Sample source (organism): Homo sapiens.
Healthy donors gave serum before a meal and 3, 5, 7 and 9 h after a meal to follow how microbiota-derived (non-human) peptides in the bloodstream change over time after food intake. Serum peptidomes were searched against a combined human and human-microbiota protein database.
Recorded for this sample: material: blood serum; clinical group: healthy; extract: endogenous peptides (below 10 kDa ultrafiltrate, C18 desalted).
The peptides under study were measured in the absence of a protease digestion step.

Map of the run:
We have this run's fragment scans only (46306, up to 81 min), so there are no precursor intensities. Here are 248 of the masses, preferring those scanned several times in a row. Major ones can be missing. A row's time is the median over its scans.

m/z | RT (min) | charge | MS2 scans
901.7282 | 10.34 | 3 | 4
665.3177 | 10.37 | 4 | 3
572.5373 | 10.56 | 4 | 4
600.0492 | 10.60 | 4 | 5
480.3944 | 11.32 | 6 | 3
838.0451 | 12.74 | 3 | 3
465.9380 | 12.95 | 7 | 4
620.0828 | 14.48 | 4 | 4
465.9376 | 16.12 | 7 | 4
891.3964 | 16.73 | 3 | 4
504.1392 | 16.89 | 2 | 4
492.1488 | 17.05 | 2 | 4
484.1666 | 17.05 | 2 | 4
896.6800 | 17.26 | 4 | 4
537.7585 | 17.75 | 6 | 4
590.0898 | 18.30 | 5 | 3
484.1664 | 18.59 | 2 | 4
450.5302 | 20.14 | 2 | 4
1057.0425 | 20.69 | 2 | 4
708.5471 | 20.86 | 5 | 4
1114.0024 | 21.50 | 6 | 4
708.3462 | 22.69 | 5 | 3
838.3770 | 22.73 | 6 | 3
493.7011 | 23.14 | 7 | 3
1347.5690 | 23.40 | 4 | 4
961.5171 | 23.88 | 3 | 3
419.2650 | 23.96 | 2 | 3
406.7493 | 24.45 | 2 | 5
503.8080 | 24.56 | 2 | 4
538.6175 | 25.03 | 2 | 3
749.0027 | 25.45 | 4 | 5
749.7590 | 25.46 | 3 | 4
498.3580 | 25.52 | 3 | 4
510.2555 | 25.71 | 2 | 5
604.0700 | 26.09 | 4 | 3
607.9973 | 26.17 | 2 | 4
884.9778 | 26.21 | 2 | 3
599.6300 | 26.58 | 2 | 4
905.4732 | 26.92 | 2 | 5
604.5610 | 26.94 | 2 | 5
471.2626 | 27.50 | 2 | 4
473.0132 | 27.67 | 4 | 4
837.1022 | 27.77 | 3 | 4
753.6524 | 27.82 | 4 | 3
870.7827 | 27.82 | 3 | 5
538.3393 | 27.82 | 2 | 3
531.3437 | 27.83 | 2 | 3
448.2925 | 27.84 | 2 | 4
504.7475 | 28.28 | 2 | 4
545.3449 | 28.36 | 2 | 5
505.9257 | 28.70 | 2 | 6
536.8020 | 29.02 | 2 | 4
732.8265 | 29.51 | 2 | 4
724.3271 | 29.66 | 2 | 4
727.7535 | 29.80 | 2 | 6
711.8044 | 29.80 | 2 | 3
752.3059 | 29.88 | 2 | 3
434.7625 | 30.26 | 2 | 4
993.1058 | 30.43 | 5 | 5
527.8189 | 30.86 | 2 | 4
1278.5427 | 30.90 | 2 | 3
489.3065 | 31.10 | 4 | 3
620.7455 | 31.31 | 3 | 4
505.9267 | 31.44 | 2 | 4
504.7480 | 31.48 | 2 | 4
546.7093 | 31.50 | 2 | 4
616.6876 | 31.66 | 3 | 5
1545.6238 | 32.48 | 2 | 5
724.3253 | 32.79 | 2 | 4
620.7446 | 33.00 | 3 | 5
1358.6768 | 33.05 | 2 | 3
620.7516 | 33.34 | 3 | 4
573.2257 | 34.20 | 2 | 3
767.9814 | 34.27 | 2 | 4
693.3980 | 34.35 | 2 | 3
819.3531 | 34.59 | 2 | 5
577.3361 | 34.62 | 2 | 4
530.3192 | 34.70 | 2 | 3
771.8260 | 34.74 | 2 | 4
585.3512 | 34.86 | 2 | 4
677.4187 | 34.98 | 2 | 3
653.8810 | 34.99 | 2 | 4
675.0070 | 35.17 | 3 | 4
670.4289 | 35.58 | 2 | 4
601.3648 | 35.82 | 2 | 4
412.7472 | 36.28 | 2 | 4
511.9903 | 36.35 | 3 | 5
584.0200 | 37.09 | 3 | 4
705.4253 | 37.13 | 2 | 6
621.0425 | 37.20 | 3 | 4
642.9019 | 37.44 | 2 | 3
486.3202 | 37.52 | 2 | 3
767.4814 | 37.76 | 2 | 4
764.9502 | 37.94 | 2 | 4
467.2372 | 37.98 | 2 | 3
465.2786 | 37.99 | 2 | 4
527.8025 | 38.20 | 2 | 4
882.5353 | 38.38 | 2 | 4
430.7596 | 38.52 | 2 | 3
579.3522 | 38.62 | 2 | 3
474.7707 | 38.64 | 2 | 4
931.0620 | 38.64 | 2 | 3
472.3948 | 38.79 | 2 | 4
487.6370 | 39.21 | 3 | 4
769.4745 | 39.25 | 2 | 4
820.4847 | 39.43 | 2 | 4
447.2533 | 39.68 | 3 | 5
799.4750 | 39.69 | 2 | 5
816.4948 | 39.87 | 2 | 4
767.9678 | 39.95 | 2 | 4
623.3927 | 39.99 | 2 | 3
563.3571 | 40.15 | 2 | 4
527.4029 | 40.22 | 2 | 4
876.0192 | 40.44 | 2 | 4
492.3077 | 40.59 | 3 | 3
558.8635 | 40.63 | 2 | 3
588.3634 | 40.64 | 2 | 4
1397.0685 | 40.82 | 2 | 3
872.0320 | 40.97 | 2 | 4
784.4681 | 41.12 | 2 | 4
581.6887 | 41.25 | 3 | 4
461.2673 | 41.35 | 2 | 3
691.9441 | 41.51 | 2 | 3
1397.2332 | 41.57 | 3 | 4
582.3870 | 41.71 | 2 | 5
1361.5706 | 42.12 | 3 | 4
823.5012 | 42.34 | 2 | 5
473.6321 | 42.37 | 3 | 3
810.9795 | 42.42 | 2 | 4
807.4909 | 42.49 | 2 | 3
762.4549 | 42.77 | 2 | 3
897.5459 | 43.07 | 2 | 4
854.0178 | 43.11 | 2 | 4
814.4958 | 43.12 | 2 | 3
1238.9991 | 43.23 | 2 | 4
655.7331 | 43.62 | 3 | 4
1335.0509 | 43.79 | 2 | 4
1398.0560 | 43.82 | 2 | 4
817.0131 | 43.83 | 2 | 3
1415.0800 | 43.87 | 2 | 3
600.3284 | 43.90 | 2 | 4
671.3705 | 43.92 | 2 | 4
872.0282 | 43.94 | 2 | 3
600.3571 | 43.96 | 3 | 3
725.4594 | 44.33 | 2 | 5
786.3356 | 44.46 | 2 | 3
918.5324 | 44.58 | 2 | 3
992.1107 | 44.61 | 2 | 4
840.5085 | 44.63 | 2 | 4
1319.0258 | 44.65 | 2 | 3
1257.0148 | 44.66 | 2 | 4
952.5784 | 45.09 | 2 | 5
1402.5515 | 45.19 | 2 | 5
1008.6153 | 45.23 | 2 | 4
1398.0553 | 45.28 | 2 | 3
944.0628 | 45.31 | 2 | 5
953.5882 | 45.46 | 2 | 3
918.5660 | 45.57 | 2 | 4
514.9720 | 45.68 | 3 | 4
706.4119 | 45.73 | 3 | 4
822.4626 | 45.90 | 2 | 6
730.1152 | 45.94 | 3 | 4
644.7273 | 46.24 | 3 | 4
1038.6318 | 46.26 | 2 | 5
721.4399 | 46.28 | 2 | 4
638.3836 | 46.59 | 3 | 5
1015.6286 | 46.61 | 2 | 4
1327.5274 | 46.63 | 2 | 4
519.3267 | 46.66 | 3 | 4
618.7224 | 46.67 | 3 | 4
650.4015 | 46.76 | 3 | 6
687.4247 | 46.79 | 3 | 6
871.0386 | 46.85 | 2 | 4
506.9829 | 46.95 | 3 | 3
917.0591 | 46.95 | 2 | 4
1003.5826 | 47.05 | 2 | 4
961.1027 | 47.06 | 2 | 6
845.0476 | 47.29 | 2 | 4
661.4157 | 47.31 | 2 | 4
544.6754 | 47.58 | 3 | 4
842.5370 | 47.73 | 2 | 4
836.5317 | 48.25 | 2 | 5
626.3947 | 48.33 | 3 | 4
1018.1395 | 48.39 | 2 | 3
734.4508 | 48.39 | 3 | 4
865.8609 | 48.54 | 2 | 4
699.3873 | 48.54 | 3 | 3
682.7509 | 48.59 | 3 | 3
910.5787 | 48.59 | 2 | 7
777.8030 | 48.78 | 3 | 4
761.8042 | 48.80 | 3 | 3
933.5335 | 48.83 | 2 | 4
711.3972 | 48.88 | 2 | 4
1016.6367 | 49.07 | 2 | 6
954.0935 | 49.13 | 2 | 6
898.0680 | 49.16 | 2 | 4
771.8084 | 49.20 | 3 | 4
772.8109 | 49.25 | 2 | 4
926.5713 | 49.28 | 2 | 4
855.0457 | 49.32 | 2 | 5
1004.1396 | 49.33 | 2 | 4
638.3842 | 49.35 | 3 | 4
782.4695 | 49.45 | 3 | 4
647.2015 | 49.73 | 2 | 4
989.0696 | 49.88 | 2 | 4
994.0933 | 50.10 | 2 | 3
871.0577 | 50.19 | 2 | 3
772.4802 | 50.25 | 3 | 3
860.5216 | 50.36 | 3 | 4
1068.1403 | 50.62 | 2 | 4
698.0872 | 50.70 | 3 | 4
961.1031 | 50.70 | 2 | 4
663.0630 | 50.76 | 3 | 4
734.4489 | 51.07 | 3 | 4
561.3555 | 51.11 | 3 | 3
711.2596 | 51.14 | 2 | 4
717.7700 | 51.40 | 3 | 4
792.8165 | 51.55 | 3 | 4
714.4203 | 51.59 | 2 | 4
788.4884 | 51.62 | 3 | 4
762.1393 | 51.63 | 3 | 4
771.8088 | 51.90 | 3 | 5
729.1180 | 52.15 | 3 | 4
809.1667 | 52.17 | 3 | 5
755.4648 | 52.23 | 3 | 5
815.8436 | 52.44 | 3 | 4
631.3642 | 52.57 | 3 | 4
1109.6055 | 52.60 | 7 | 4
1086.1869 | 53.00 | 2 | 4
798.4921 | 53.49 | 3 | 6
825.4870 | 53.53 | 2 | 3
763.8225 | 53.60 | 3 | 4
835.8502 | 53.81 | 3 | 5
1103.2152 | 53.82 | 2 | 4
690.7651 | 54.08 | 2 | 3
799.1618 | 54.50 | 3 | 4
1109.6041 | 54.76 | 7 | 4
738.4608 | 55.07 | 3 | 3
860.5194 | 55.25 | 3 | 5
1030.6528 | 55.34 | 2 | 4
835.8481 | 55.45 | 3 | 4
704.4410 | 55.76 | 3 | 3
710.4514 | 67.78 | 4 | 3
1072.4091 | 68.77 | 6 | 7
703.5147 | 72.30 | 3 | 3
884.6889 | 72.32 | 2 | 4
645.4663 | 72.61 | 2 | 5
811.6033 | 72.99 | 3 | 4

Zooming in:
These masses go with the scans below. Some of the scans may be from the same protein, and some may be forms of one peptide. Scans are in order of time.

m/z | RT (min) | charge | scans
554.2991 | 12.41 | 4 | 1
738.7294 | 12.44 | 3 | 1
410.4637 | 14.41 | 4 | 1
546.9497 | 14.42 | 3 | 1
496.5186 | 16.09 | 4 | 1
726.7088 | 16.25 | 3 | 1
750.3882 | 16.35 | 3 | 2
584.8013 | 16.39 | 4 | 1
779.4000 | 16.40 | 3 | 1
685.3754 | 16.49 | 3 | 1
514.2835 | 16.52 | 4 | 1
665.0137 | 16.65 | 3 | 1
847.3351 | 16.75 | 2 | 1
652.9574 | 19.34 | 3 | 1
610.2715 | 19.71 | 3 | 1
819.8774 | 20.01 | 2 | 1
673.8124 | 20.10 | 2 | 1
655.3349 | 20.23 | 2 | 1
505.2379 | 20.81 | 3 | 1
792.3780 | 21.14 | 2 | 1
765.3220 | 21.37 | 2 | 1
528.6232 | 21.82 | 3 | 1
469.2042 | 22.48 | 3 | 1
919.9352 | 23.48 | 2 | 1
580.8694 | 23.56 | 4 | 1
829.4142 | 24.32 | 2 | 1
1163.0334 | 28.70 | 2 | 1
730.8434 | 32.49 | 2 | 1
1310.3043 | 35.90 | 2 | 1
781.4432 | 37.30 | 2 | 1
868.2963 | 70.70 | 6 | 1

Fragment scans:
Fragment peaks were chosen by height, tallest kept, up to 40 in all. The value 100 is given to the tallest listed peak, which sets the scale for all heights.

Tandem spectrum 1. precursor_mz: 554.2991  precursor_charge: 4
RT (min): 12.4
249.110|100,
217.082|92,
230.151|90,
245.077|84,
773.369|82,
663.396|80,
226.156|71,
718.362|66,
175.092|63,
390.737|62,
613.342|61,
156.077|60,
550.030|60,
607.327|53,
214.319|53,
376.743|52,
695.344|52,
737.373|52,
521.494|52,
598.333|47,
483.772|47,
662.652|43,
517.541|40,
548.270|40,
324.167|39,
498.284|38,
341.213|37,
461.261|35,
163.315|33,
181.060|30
Potential peptides:
1. TKKVSHVADTKVNTKAQETE (very likely)
Protein: Melanoma-associated antigen D2 (MAGED2, Q9UNF1)
Fragment assignments: 249.11 y2; 230.15 b2; 341.21 b6++; 390.74 b7++; 483.77 b9++; 598.33 b11++; 663.40 b6-H2O; 550.03 precursor-NH3++++; 324.17 int(VSH)

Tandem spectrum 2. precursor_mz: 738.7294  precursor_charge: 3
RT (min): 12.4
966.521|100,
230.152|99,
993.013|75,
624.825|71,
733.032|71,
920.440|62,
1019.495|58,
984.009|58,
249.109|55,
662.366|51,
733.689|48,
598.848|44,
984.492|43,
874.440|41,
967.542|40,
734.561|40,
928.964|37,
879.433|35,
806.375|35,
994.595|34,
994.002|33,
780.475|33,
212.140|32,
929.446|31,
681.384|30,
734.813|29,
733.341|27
Potential peptides:
1. TKKVSHVADTKVNTKAQETE (near certain)
Protein: Melanoma-associated antigen D2 (MAGED2, Q9UNF1)
Fragment assignments: 249.11 y2; 806.38 y7; 920.44 y8; 1019.50 y9; 624.83 y11++; 879.43 y16++; 928.96 y17++; 993.01 y18++; 230.15 b2; 681.38 b6; 780.48 b7; 966.52 b9; 984.01 y18-H2O++; 984.49 y18-NH3++; 212.14 b2-H2O; 733.03 precursor-NH3+++

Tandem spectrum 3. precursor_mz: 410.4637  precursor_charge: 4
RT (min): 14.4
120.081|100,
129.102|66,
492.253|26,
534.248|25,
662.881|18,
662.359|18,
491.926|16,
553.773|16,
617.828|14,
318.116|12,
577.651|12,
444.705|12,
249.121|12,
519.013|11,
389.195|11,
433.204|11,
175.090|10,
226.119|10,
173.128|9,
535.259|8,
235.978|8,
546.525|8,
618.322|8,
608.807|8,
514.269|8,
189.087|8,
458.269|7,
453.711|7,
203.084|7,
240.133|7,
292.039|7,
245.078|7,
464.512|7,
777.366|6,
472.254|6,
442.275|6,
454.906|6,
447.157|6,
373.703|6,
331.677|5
Potential peptides:
1. FEKKSLEDKTERE (near certain)
Protein: Prothrombin (F2, P00734)
Fragment assignments: 433.20 y3; 534.25 y4; 662.36 y5; 331.68 y5++; 777.37 y6; 389.20 y6++; 453.71 y7++; 553.77 y9++; 617.83 y10++; 454.91 y11+++; 444.71 y7-H2O++; 608.81 y10-H2O++; 249.12 a2; 245.08 int(ED); 120.08 imm. F; 535.26 y4 isotope; 618.32 y10++ isotope

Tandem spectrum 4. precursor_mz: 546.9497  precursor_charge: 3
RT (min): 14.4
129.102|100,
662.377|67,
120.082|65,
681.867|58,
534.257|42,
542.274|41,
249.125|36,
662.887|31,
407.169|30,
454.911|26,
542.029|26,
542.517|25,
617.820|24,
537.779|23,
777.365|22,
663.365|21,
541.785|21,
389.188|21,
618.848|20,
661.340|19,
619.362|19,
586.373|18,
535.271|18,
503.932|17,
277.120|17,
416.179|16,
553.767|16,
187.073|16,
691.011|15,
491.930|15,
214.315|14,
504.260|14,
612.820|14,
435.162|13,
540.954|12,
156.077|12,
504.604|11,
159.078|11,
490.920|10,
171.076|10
The same neutral mass as scan 3, in a different charge state and at about the same time. The peaks in common include that scan's y4, y6, y6++, y9++, y10++ and y11+++.
Potential peptides:
1. FEKKSLEDKTERE (very likely)
Protein: Prothrombin (F2, P00734)
Fragment assignments: 534.26 y4; 777.37 y6; 389.19 y6++; 553.77 y9++; 617.82 y10++; 681.87 y11++; 454.91 y11+++; 277.12 b2; 416.18 y3-NH3; 249.13 a2; 540.95 precursor-H2O+++; 120.08 imm. F

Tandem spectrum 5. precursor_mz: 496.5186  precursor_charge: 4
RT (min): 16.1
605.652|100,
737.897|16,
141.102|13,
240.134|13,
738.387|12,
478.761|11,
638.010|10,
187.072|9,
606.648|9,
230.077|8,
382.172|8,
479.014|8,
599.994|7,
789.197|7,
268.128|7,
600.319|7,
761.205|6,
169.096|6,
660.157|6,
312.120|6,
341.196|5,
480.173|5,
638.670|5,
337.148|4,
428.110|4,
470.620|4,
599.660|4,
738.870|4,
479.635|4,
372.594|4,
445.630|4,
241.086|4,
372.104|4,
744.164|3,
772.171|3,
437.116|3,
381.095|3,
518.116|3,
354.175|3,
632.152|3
Potential peptides:
1. APPSRPPPPRATASPRPSSG (toss-up)
Protein: Bridging integrator 2 (BIN2, Q9UBW5), if the peptide is right
Fragment assignments: 600.32 y6; 737.90 y15++; 605.65 y18+++; 638.01 y19+++; 478.76 y19++++; 169.10 b2; 141.10 a2; 341.20 int(PSR); 479.01 y19++++ isotope; 738.39 y15++ isotope

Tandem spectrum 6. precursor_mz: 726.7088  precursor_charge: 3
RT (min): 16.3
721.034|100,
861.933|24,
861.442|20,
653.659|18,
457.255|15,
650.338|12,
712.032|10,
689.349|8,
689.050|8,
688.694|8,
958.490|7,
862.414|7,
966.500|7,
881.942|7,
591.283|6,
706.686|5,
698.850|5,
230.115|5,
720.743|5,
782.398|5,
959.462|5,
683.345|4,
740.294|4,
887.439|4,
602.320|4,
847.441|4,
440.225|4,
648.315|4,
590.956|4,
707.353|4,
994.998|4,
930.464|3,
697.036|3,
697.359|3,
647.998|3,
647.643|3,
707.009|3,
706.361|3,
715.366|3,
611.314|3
Potential peptides:
1. TASRGASQAGAPQGRVPEARPN (very likely)
Protein: Gelsolin (GSN, P06396)
Fragment assignments: 230.12 y2; 457.26 y4; 683.35 y6; 782.40 y7; 881.94 y18++; 887.44 b10; 958.49 b11; 698.85 b15++; 861.44 b18++; 440.23 y4-NH3; 602.32 y11-NH3++; 995.00 y20-NH3++; 966.50 b20-NH3++; 721.03 precursor-NH3+++; 861.93 b18++ isotope

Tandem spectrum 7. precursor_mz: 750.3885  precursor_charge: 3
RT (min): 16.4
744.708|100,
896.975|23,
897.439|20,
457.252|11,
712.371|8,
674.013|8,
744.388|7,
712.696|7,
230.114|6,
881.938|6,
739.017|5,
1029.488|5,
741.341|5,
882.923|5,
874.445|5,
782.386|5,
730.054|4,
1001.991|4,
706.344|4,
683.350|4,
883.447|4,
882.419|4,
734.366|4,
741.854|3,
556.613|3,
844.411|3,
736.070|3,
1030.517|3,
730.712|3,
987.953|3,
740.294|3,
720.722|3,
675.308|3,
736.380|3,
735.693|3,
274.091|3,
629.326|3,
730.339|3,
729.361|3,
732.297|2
Compared with scan 6, the neutral mass is about 71.04 Da heavier. The peaks in common include that scan's y2, y4, y6, y7 and y18++. Moved by the same mass, divided by the ion's charge: scan 6's b15++ to 734.37 (b16++ here), b18++ to 896.98 (b19++ here).
Potential peptides:
1. ATASRGASQAGAPQGRVPEARPN (very likely)
Protein: Gelsolin (GSN, P06396)
Fragment assignments: 230.11 y2; 457.25 y4; 683.35 y6; 782.39 y7; 881.94 y18++; 1029.49 b12; 734.37 b16++; 896.98 b19++; 844.41 y17-H2O++; 1030.52 y21-NH3++; 883.45 b10-H2O; 1001.99 b21-NH3++; 744.39 precursor-H2O+++; 744.71 precursor-NH3+++

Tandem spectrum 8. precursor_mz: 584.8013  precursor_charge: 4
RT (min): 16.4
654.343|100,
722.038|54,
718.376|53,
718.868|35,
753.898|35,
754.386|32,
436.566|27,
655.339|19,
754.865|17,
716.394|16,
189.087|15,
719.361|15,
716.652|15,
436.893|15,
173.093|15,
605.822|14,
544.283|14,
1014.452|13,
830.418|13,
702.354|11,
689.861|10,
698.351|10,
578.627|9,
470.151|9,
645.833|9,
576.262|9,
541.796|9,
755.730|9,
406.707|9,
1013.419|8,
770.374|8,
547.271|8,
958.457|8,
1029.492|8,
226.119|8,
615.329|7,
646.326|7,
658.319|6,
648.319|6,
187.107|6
Potential peptides:
1. ATASRGASQAGAPQGRVPEARPNS (near certain)
Protein: Gelsolin (GSN, P06396)
Fragment assignments: 770.37 y7; 541.80 y10++; 605.82 y11++; 654.34 y12++; 436.57 y12+++; 689.86 y13++; 718.38 y14++; 753.90 y15++; 698.35 y21+++; 722.04 y22+++; 755.73 y23+++; 173.09 b2; 544.28 b6; 615.33 b7; 702.35 b8; 830.42 b9; 958.46 b11; 1029.49 b12; 655.34 y6-H2O; 645.83 y12-NH3++; 226.12 b3-H2O; 406.71 b9-H2O++; 436.89 y12+++ isotope; 646.33 y12-NH3++ isotope; 718.87 y14++ isotope; 719.36 y14++ 2nd isotope

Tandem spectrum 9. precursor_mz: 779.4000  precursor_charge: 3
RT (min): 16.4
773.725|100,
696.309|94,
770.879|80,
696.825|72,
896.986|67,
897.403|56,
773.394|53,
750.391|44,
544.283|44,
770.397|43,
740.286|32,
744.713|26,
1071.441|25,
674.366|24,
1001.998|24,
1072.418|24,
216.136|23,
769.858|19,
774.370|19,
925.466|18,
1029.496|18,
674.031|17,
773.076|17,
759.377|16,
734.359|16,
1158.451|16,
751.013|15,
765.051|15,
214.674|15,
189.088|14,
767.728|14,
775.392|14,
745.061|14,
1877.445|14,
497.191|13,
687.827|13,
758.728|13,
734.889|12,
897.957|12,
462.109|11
Against scan 7, the neutral mass is about 87.03 Da heavier. The peaks in common include scan 7's b12, b16++ and b19++. Moved by the same mass, divided by the ion's charge: scan 7's y6 to 770.40 (y7 here), y18++ to 925.47 (y19++ here).
Potential peptides:
1. ATASRGASQAGAPQGRVPEARPNS (very likely)
Protein: Gelsolin (GSN, P06396)
Fragment assignments: 770.40 y7; 925.47 y19++; 544.28 b6; 1029.50 b12; 734.36 b16++; 896.99 b19++; 775.39 b17-NH3++; 1002.00 b21-NH3++; 216.14 a3; 773.39 precursor-H2O+++; 773.73 precursor-NH3+++

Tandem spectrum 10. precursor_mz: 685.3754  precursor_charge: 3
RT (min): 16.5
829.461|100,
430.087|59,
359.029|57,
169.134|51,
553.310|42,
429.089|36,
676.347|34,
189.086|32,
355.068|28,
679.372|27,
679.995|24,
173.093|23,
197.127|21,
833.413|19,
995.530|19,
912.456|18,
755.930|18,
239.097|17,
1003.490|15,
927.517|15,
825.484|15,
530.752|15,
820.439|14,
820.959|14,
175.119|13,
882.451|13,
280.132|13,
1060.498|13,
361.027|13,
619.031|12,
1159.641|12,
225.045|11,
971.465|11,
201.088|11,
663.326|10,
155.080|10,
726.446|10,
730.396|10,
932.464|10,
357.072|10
Potential peptides:
1. EAPVPTKTKVAVDENKAKE (very likely)
Protein: Augurin (ECRG4, Q9H1Z8)
Fragment assignments: 833.41 y7; 932.46 y8; 1003.49 y9; 730.40 y13++; 829.46 y15++; 927.52 y17++; 201.09 b2; 820.44 y15-H2O++; 820.96 y15-NH3++; 280.13 b3-H2O; 553.31 b11-NH3++; 173.09 a2; 679.37 precursor-H2O+++

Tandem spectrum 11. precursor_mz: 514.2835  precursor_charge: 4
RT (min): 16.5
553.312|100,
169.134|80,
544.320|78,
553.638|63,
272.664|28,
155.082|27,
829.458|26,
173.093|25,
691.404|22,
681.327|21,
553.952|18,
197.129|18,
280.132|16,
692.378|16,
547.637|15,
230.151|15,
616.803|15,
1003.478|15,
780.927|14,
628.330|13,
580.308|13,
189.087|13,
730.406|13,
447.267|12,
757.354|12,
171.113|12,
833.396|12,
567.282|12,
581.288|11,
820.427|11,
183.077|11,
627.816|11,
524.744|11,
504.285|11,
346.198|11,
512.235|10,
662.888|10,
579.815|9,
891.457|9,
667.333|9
The same neutral mass as scan 10, at another charge and at about the same time. Recurring here: scan 10's y7, y13++ and y15++.
Potential peptides:
1. EAPVPTKTKVAVDENKAKE (very likely)
Protein: Augurin (ECRG4, Q9H1Z8)
Fragment assignments: 833.40 y7; 730.41 y13++; 780.93 y14++; 829.46 y15++; 553.31 y15+++; 183.08 b2-H2O; 280.13 b3-H2O; 173.09 a2; 553.64 y15+++ isotope
Likely interfering peptide: TKESSSHHPGIAEFPSRGK/4 at m/z 513.76, with 230.15 b2; 447.27 y4; 544.32 y5; 757.35 b7; 820.43 y7; 891.46 y8

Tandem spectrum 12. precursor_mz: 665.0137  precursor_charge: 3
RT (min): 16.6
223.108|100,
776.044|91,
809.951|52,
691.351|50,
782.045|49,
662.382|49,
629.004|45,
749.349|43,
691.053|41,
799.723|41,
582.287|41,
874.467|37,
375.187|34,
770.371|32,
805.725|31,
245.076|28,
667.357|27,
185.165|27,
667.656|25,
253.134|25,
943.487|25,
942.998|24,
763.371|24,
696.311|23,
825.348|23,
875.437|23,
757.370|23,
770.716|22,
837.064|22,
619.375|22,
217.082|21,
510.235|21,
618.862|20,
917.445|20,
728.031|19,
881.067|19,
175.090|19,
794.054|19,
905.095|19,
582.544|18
Potential peptides:
1. LVSSKPQAHGAPAPPSGSAPH (toss-up)
Protein: Pro-adrenomedullin (ADM, P35318), if the peptide is right
Fragment assignments: 253.13 y2; 749.35 y8; 375.19 y8++; 917.45 y10; 691.35 y15++; 662.38 b14-H2O++; 185.17 a2

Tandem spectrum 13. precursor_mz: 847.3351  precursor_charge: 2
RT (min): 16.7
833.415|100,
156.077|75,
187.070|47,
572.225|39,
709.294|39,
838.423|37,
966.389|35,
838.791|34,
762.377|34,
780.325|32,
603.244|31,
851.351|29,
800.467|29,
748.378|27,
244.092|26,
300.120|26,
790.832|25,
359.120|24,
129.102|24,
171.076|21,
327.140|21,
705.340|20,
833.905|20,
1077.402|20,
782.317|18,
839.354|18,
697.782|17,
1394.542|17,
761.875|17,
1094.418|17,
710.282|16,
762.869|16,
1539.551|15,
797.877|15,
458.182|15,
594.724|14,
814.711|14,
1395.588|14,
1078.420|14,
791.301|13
Potential peptides:
1. (+42.01)-AGEGDQQDAAHNMGNH (near certain)
Protein: Protein cereblon (CRBN, Q96SW2)
Fragment assignments: 156.08 y1; 327.14 y3; 458.18 y4; 572.23 y5; 709.29 y6; 780.33 y7; 851.35 y8; 966.39 y9; 1394.54 y13; 697.78 y13++; 171.08 b2; 300.12 b3; 1077.40 y10-NH3; 603.24 y11-NH3++; 710.28 b7-H2O; 187.07 int(GE); 244.09 int(DQ); 359.12 int(GEGD); 1078.42 y10-NH3 isotope

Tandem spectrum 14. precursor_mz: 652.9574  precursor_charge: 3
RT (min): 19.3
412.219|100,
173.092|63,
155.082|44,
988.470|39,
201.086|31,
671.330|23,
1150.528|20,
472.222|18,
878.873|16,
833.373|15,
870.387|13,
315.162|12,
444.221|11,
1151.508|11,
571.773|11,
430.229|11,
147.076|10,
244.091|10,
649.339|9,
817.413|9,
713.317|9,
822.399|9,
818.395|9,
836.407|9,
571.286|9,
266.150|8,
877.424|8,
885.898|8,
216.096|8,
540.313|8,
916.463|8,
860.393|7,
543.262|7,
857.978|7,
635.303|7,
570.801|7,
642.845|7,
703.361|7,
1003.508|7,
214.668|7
Potential peptides:
1. AENEEDEHSVNYKPPAQ (near certain)
Protein: Rho GDP-dissociation inhibitor 1 (ARHGDIA, P52565)
Fragment assignments: 147.08 y1; 315.16 y3; 412.22 y4; 540.31 y5; 703.36 y6; 817.41 y7; 916.46 y8; 1003.51 y9; 570.80 y10++; 635.30 y11++; 878.87 y15++; 201.09 b2; 870.39 b15++; 173.09 a2; 216.10 int(EN-CO); 244.09 int(EN); 266.15 int(PPA)

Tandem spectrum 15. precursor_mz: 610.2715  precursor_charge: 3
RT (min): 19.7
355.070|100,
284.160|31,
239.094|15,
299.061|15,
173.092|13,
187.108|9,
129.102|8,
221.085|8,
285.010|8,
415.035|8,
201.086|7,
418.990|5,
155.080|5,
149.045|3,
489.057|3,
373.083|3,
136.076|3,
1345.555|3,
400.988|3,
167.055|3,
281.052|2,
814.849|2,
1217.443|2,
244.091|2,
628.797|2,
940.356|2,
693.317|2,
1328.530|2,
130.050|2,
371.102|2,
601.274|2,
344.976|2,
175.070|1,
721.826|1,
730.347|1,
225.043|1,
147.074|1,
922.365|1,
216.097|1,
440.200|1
Relative to scan 14, the neutral mass is about 128.06 Da lighter. The peaks in common include scan 14's b2. Shifted by that mass, divided by the ion's charge: that scan's y3 to 187.11 (y2 here), y4 to 284.16 (y3 here), y15++ to 814.85 (y14++ here).
Potential peptides:
1. AENEEDEHSVNYKPPA (very likely)
Protein: Rho GDP-dissociation inhibitor 1 (ARHGDIA, P52565)
Fragment assignments: 187.11 y2; 284.16 y3; 628.80 y11++; 693.32 y12++; 814.85 y14++; 201.09 b2; 173.09 a2; 136.08 imm. Y

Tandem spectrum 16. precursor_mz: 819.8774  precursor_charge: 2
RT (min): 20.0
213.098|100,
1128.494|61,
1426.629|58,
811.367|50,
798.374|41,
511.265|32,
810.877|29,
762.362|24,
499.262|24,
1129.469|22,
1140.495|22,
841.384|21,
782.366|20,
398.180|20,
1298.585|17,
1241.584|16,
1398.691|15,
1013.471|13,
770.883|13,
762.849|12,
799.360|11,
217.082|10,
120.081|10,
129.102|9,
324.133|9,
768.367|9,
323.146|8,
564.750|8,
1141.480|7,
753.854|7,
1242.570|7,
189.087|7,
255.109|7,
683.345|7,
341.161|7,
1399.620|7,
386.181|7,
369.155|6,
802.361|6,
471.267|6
Potential peptides:
1. DRNLPSDSQDLGQHG (near certain)
Protein: Serglycin (SRGN, P10124)
Fragment assignments: 213.10 y2; 341.16 y3; 398.18 y4; 511.27 y5; 841.38 y8; 1140.50 y11; 762.36 y14++; 386.18 b3; 499.26 b4; 683.35 b6; 798.37 b7; 1013.47 b9; 1128.49 b10; 564.75 b10++; 1241.58 b11; 1298.59 b12; 1426.63 b13; 782.37 b14++; 323.15 y3-H2O; 324.13 y3-NH3; 753.85 y14-NH3++; 255.11 b2-NH3; 369.16 b3-NH3; 471.27 a4; 810.88 precursor-H2O++; 811.37 precursor-NH3++; 1141.48 y11 isotope; 1242.57 b11 isotope

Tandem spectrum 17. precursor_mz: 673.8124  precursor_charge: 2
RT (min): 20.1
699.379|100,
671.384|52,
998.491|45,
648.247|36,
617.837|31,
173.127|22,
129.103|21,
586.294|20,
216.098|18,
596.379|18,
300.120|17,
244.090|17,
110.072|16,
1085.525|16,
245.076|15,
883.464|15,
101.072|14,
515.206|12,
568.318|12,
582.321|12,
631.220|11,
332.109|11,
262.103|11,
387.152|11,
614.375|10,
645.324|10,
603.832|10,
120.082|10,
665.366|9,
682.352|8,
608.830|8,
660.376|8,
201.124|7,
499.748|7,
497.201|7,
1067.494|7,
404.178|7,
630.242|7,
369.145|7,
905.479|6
Potential peptides:
1. SLDRNLPSDSQD (near certain)
Protein: Serglycin (SRGN, P10124)
Fragment assignments: 262.10 y2; 648.25 y6; 201.12 b2; 586.29 b5; 699.38 b6; 883.46 b8; 998.49 b9; 499.75 b9++; 1085.53 b10; 244.09 y2-H2O; 245.08 y2-NH3; 332.11 y3-NH3; 630.24 y6-H2O; 631.22 y6-NH3; 682.35 b6-NH3; 173.13 a2; 671.38 a6; 216.10 int(SQ); 300.12 int(PSD); 387.15 int(PSDS); 515.21 int(PSDSQ); 101.07 imm. Q

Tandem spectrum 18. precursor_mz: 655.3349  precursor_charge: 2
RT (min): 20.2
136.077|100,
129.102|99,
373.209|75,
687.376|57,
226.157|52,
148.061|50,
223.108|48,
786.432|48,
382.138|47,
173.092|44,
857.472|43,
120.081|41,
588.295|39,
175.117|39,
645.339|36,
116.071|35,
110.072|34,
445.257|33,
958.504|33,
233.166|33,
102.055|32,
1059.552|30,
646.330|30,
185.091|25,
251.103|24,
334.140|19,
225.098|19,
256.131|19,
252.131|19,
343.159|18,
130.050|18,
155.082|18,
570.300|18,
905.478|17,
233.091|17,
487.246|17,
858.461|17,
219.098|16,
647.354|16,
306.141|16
Potential peptides:
1. YSTTAVVTNPKE (near certain)
Protein: Transthyretin (TTR, P02766)
Fragment assignments: 148.06 y1; 373.21 y3; 487.25 y4; 588.30 y5; 687.38 y6; 786.43 y7; 857.47 y8; 958.50 y9; 1059.55 y10; 251.10 b2; 130.05 y1-H2O; 570.30 y5-H2O; 233.09 b2-H2O; 334.14 b3-H2O; 223.11 a2; 646.33 precursor-H2O++; 155.08 int(TA-H2O); 173.09 int(TA); 226.16 int(PK); 102.06 imm. E; 136.08 imm. Y; 858.46 y8 isotope

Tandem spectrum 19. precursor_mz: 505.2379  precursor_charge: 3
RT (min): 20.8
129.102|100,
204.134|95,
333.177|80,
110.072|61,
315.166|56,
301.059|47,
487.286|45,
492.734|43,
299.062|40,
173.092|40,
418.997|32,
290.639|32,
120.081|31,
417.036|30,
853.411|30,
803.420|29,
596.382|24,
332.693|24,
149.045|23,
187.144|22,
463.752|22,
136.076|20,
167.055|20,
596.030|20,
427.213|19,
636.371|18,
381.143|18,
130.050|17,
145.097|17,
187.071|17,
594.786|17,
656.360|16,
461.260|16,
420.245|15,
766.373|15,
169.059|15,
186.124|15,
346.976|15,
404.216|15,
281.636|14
Potential peptides:
1. EGETIMSSSMGKRT (very likely)
Protein: Coatomer subunit delta (ARCN1, P48444)
Fragment assignments: 853.41 y8; 427.21 y8++; 492.73 y9++; 187.07 b2; 169.06 b2-H2O

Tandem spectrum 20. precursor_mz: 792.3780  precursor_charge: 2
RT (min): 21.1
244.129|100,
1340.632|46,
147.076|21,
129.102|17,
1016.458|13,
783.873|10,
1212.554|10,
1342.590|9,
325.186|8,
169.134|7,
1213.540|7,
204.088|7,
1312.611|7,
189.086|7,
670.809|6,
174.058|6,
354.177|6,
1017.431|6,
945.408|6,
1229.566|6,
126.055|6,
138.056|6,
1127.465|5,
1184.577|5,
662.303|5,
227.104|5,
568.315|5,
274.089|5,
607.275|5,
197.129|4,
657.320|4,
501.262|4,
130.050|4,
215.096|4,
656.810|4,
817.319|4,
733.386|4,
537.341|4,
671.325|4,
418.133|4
Potential peptides:
1. (+42.01)-MEEGGRDKAPVQPQ (near certain)
Protein: 26S proteasome non-ATPase regulatory subunit 2 (PSMD2, Q13200)
Fragment assignments: 147.08 y1; 244.13 y2; 568.32 y5; 174.06 b1; 817.32 b7; 945.41 b8; 1016.46 b9; 1212.55 b11; 1340.63 b12; 670.81 b12++; 130.05 y1-NH3; 227.10 y2-NH3; 354.18 y3-H2O; 662.30 b12-NH3++; 1184.58 a11; 783.87 precursor-NH3++; 169.13 int(PV-CO); 197.13 int(PV); 325.19 int(PVQ); 1213.54 b11 isotope

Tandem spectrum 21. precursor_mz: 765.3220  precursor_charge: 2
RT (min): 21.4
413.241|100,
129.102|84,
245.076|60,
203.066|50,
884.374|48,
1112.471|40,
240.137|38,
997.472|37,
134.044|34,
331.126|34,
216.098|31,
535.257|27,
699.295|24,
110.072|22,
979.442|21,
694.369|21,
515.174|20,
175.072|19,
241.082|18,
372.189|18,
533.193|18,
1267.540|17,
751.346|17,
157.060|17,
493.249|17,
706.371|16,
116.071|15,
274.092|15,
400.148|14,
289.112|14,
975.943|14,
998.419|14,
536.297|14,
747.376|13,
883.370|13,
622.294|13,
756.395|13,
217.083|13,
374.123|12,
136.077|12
Potential peptides:
1. SDSQDLGQHGLEED (near certain)
Protein: Serglycin (SRGN, P10124)
Fragment assignments: 134.04 y1; 699.30 y6; 884.37 y8; 997.47 y9; 1112.47 y10; 203.07 b2; 533.19 b5; 1267.54 b12; 245.08 y2-H2O; 374.12 y3-H2O; 979.44 y9-H2O; 400.15 b4-H2O; 515.17 b5-H2O; 175.07 a2; 216.10 int(SQ); 331.13 int(DSQ); 110.07 imm. H

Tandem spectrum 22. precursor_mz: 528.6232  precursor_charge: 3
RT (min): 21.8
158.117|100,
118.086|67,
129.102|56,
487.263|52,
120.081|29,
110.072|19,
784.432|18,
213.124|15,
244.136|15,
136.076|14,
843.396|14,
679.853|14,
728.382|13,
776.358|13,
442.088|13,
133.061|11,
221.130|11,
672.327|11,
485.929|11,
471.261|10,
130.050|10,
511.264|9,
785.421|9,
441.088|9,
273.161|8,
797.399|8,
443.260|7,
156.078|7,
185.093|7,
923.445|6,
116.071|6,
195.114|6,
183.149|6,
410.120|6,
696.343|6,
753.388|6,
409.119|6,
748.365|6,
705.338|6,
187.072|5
Potential peptides:
1. KPPFSDKPSIPAGRS (very likely)
Protein: Lymphocyte cytosolic protein 2 (LCP2, Q13094)
Fragment assignments: 487.26 y5; 244.14 y5++; 784.43 y8; 679.85 y13++; 728.38 y14++; 485.93 y14+++; 672.33 b6; 120.08 imm. F

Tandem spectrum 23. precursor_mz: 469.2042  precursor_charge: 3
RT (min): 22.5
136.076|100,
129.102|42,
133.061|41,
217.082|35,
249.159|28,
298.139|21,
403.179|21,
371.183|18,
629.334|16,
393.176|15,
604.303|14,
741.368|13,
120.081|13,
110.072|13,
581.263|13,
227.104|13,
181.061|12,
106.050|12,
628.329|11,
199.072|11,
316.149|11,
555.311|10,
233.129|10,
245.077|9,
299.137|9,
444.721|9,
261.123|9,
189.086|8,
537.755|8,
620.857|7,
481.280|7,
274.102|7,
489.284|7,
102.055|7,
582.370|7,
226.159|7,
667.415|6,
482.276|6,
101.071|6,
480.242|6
Potential peptides:
1. DESDAFHDNLRS (near certain)
Protein: Serglycin (SRGN, P10124)
Fragment assignments: 106.05 y1; 489.28 y4; 604.30 y5; 741.37 y6; 371.18 y6++; 444.72 y7++; 480.24 y8++; 537.76 y9++; 581.26 y10++; 245.08 b2; 217.08 a2; 274.10 int(SDA); 102.06 imm. E; 110.07 imm. H; 120.08 imm. F

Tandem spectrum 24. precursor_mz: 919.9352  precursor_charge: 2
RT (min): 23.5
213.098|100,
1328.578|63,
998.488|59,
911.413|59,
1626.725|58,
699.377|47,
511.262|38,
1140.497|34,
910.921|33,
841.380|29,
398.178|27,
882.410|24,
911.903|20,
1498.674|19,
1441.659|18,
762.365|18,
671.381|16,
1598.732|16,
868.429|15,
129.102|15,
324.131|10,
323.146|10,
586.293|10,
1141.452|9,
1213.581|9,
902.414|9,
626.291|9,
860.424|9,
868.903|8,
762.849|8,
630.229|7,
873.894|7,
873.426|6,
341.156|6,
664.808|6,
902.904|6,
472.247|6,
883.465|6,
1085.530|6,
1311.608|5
Relative to scan 16, the neutral mass is about 200.12 Da heavier. The peaks in common include that scan's y2, y3, y4, y5, y8, y11 and y14++. Moved by the same mass: scan 16's b3 to 586.29 (b5 here), b4 to 699.38 (b6 here), b6 to 883.47 (b8 here), b7 to 998.49 (b9 here), b9 to 1213.58 (b11 here).
Potential peptides:
1. SLDRNLPSDSQDLGQHG (near certain)
Protein: Serglycin (SRGN, P10124)
Fragment assignments: 213.10 y2; 341.16 y3; 398.18 y4; 511.26 y5; 626.29 y6; 841.38 y8; 1140.50 y11; 762.37 y14++; 472.25 b4; 586.29 b5; 699.38 b6; 883.47 b8; 998.49 b9; 1085.53 b10; 1213.58 b11; 664.81 b12++; 882.41 b16++; 323.15 y3-H2O; 324.13 y3-NH3; 873.43 b16-H2O++; 873.89 b16-NH3++; 671.38 a6; 910.92 precursor-H2O++; 911.41 precursor-NH3++; 630.23 int(PSDSQD); 911.90 precursor-NH3++ isotope

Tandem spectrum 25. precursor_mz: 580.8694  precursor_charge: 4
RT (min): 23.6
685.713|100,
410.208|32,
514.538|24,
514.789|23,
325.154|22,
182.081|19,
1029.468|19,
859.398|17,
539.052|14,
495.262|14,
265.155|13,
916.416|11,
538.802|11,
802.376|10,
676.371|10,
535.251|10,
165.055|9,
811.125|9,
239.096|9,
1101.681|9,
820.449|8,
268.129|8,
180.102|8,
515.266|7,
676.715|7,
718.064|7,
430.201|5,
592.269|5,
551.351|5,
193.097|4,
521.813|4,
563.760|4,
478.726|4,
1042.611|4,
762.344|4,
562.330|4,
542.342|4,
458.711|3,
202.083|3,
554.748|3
Potential peptides:
1. RPGKSNLKLPKGILKKKVSASA (toss-up)
Protein: NUAK family SNF1-like kinase 2 (NUAK2, Q9H093), if the peptide is right
Fragment assignments: 562.33 y6; 1101.68 y11; 551.35 y11++; 542.34 y11-H2O++

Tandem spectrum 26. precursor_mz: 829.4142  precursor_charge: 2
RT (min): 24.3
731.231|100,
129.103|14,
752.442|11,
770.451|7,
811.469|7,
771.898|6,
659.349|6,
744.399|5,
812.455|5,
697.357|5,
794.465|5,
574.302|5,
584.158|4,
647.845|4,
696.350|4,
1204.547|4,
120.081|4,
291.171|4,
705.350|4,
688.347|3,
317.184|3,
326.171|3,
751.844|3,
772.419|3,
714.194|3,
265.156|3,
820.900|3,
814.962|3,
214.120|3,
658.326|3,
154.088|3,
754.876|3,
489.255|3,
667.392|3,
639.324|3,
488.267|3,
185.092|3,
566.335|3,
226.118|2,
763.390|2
Potential peptides:
1. DPLKNQDEINKNVM (very likely)
Protein: Protein TFG (TFG, Q92734)
Fragment assignments: 1204.55 y10; 771.90 y13++; 326.17 b3; 696.35 b6; 705.35 b12++; 754.88 b13++; 658.33 y11-NH3++; 763.39 y13-NH3++; 639.32 b11-H2O++; 185.09 a2; 820.90 precursor-NH3++

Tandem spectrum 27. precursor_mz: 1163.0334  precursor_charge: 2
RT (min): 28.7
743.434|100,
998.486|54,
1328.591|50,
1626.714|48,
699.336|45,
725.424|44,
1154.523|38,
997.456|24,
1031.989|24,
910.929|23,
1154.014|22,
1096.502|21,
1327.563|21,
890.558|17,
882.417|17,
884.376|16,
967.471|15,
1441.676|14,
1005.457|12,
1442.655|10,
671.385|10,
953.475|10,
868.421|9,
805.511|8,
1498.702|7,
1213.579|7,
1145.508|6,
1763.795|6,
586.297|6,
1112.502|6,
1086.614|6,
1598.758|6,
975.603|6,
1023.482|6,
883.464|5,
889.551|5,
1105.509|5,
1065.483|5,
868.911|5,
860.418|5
Relative to scan 24, the neutral mass is about 486.20 Da heavier. The peaks in common include that scan's b5, b8, b9, b11 and b16++. Moved by the same mass, divided by the ion's charge: scan 24's y4 to 884.38 (y8 here), y5 to 997.46 (y9 here), y6 to 1112.50 (y10 here), y8 to 1327.56 (y12 here), y14++ to 1005.46 (y18++ here).
Potential peptides:
1. SLDRNLPSDSQDLGQHGLEED (near certain)
Protein: Serglycin (SRGN, P10124)
Fragment assignments: 884.38 y8; 997.46 y9; 1112.50 y10; 1327.56 y12; 1005.46 y18++; 586.30 b5; 883.46 b8; 998.49 b9; 1213.58 b11; 1328.59 b12; 1441.68 b13; 1498.70 b14; 1763.80 b16; 882.42 b16++; 910.93 b17++; 967.47 b18++; 1031.99 b19++; 1096.50 b20++; 1023.48 b19-NH3++; 1154.01 precursor-H2O++; 1154.52 precursor-NH3++

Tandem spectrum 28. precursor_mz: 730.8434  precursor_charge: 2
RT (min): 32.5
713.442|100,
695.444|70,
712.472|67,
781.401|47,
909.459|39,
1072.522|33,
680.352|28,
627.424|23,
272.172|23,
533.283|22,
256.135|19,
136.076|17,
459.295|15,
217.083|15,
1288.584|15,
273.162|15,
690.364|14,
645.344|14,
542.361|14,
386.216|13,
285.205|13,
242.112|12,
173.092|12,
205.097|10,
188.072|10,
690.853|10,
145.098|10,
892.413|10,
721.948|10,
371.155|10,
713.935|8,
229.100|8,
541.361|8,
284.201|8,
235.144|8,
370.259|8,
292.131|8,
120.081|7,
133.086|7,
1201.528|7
Potential peptides:
1. ATSEYQTFFNPR (near certain)
Protein: Prothrombin (F2, P00734)
Fragment assignments: 272.17 y2; 386.22 y3; 533.28 y4; 680.35 y5; 781.40 y6; 909.46 y7; 1072.52 y8; 173.09 b2; 242.11 b3-H2O; 371.16 b4-H2O; 145.10 a2; 120.08 imm. F; 136.08 imm. Y

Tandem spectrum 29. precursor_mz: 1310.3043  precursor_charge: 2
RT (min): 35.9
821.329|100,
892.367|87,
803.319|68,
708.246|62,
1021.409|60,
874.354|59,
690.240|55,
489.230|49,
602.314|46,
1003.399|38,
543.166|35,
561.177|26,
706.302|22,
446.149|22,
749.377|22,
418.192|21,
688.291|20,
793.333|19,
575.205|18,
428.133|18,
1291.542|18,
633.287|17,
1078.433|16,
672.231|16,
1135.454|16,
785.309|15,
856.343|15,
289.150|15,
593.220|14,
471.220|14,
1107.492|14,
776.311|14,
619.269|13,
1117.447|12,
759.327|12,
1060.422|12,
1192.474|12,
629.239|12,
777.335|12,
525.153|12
Potential peptides: unknown

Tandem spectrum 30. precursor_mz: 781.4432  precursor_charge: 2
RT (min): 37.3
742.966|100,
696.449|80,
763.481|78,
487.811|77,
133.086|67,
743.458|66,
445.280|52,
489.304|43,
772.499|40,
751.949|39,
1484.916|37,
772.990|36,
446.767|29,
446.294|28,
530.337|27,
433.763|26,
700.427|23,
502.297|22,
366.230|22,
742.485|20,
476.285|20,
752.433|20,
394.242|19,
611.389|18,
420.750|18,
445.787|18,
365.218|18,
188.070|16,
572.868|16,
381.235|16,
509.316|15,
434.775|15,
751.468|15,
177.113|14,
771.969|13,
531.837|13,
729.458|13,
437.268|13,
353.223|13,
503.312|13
Potential peptides: unidentified

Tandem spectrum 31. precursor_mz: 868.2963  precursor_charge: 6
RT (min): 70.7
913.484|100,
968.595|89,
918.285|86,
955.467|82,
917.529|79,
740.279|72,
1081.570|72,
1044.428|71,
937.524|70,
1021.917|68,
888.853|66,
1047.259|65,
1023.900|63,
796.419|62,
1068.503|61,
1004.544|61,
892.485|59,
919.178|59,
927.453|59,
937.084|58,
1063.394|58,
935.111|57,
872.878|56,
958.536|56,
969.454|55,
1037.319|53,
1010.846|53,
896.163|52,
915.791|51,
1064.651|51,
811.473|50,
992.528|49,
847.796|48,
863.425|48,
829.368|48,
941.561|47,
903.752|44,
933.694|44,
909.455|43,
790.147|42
Potential peptides: unidentified

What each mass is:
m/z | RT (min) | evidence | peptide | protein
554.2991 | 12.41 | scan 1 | TKKVSHVADTKVNTKAQETE | MAGED2
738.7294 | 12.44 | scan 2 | TKKVSHVADTKVNTKAQETE | MAGED2
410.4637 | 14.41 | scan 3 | FEKKSLEDKTERE | F2
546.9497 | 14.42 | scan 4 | FEKKSLEDKTERE | F2
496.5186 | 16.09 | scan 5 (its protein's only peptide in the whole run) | APPSRPPPPRATASPRPSSG (uncertain) | BIN2, if the peptide is right (rests on one peptide)
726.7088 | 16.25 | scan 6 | TASRGASQAGAPQGRVPEARPN | GSN
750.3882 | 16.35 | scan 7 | ATASRGASQAGAPQGRVPEARPN | GSN
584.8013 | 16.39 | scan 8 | ATASRGASQAGAPQGRVPEARPNS | GSN
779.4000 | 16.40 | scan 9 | ATASRGASQAGAPQGRVPEARPNS | GSN
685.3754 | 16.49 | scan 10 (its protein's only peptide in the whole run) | EAPVPTKTKVAVDENKAKE | ECRG4 (rests on one peptide)
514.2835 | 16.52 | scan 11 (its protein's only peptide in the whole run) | EAPVPTKTKVAVDENKAKE | ECRG4 (rests on one peptide)
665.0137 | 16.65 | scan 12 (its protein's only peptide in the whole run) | LVSSKPQAHGAPAPPSGSAPH (uncertain) | ADM, if the peptide is right (rests on one peptide)
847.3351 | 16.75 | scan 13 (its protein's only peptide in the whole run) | (+42.01)-AGEGDQQDAAHNMGNH | CRBN (rests on one peptide)
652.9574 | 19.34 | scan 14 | AENEEDEHSVNYKPPAQ | ARHGDIA
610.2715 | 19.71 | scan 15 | AENEEDEHSVNYKPPA | ARHGDIA
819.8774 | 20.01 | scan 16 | DRNLPSDSQDLGQHG | SRGN
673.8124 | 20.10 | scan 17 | SLDRNLPSDSQD | SRGN
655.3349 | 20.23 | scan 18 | YSTTAVVTNPKE | TTR
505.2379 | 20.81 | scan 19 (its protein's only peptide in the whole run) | EGETIMSSSMGKRT | ARCN1 (rests on one peptide)
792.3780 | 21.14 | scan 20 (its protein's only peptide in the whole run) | (+42.01)-MEEGGRDKAPVQPQ | PSMD2 (rests on one peptide)
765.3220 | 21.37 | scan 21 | SDSQDLGQHGLEED | SRGN
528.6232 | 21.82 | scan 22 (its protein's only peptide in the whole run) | KPPFSDKPSIPAGRS | LCP2 (rests on one peptide)
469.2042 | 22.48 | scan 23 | DESDAFHDNLRS | SRGN
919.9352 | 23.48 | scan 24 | SLDRNLPSDSQDLGQHG | SRGN
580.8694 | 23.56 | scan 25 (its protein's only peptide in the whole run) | RPGKSNLKLPKGILKKKVSASA (only a guess) | NUAK2, if the peptide is right (rests on one peptide)
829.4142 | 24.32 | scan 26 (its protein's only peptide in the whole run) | DPLKNQDEINKNVM | TFG (rests on one peptide)
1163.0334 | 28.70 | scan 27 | SLDRNLPSDSQDLGQHGLEED | SRGN
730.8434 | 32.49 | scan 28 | ATSEYQTFFNPR | F2
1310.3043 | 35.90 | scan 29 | unassigned | -
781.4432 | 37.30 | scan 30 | unassigned | -
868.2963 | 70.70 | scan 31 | unassigned | -

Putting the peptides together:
- Scans 3, 4 and 28: 2 peptides of Prothrombin (F2, P00734). These scans cover residues 316-327 and 342-354 of its 622 residues.
- Scans 6, 7, 8 and 9: 3 peptides of Gelsolin (GSN, P06396). These scans cover residues 28-51 of its 782 residues.
- Scans 14 and 15: 2 peptides of Rho GDP-dissociation inhibitor 1 (ARHGDIA, P52565). These scans cover residues 16-32 of its 204 residues.
- Scans 16, 17, 21, 23, 24 and 27: 6 peptides of Serglycin (SRGN, P10124). These scans cover residues 124-155 of its 158 residues.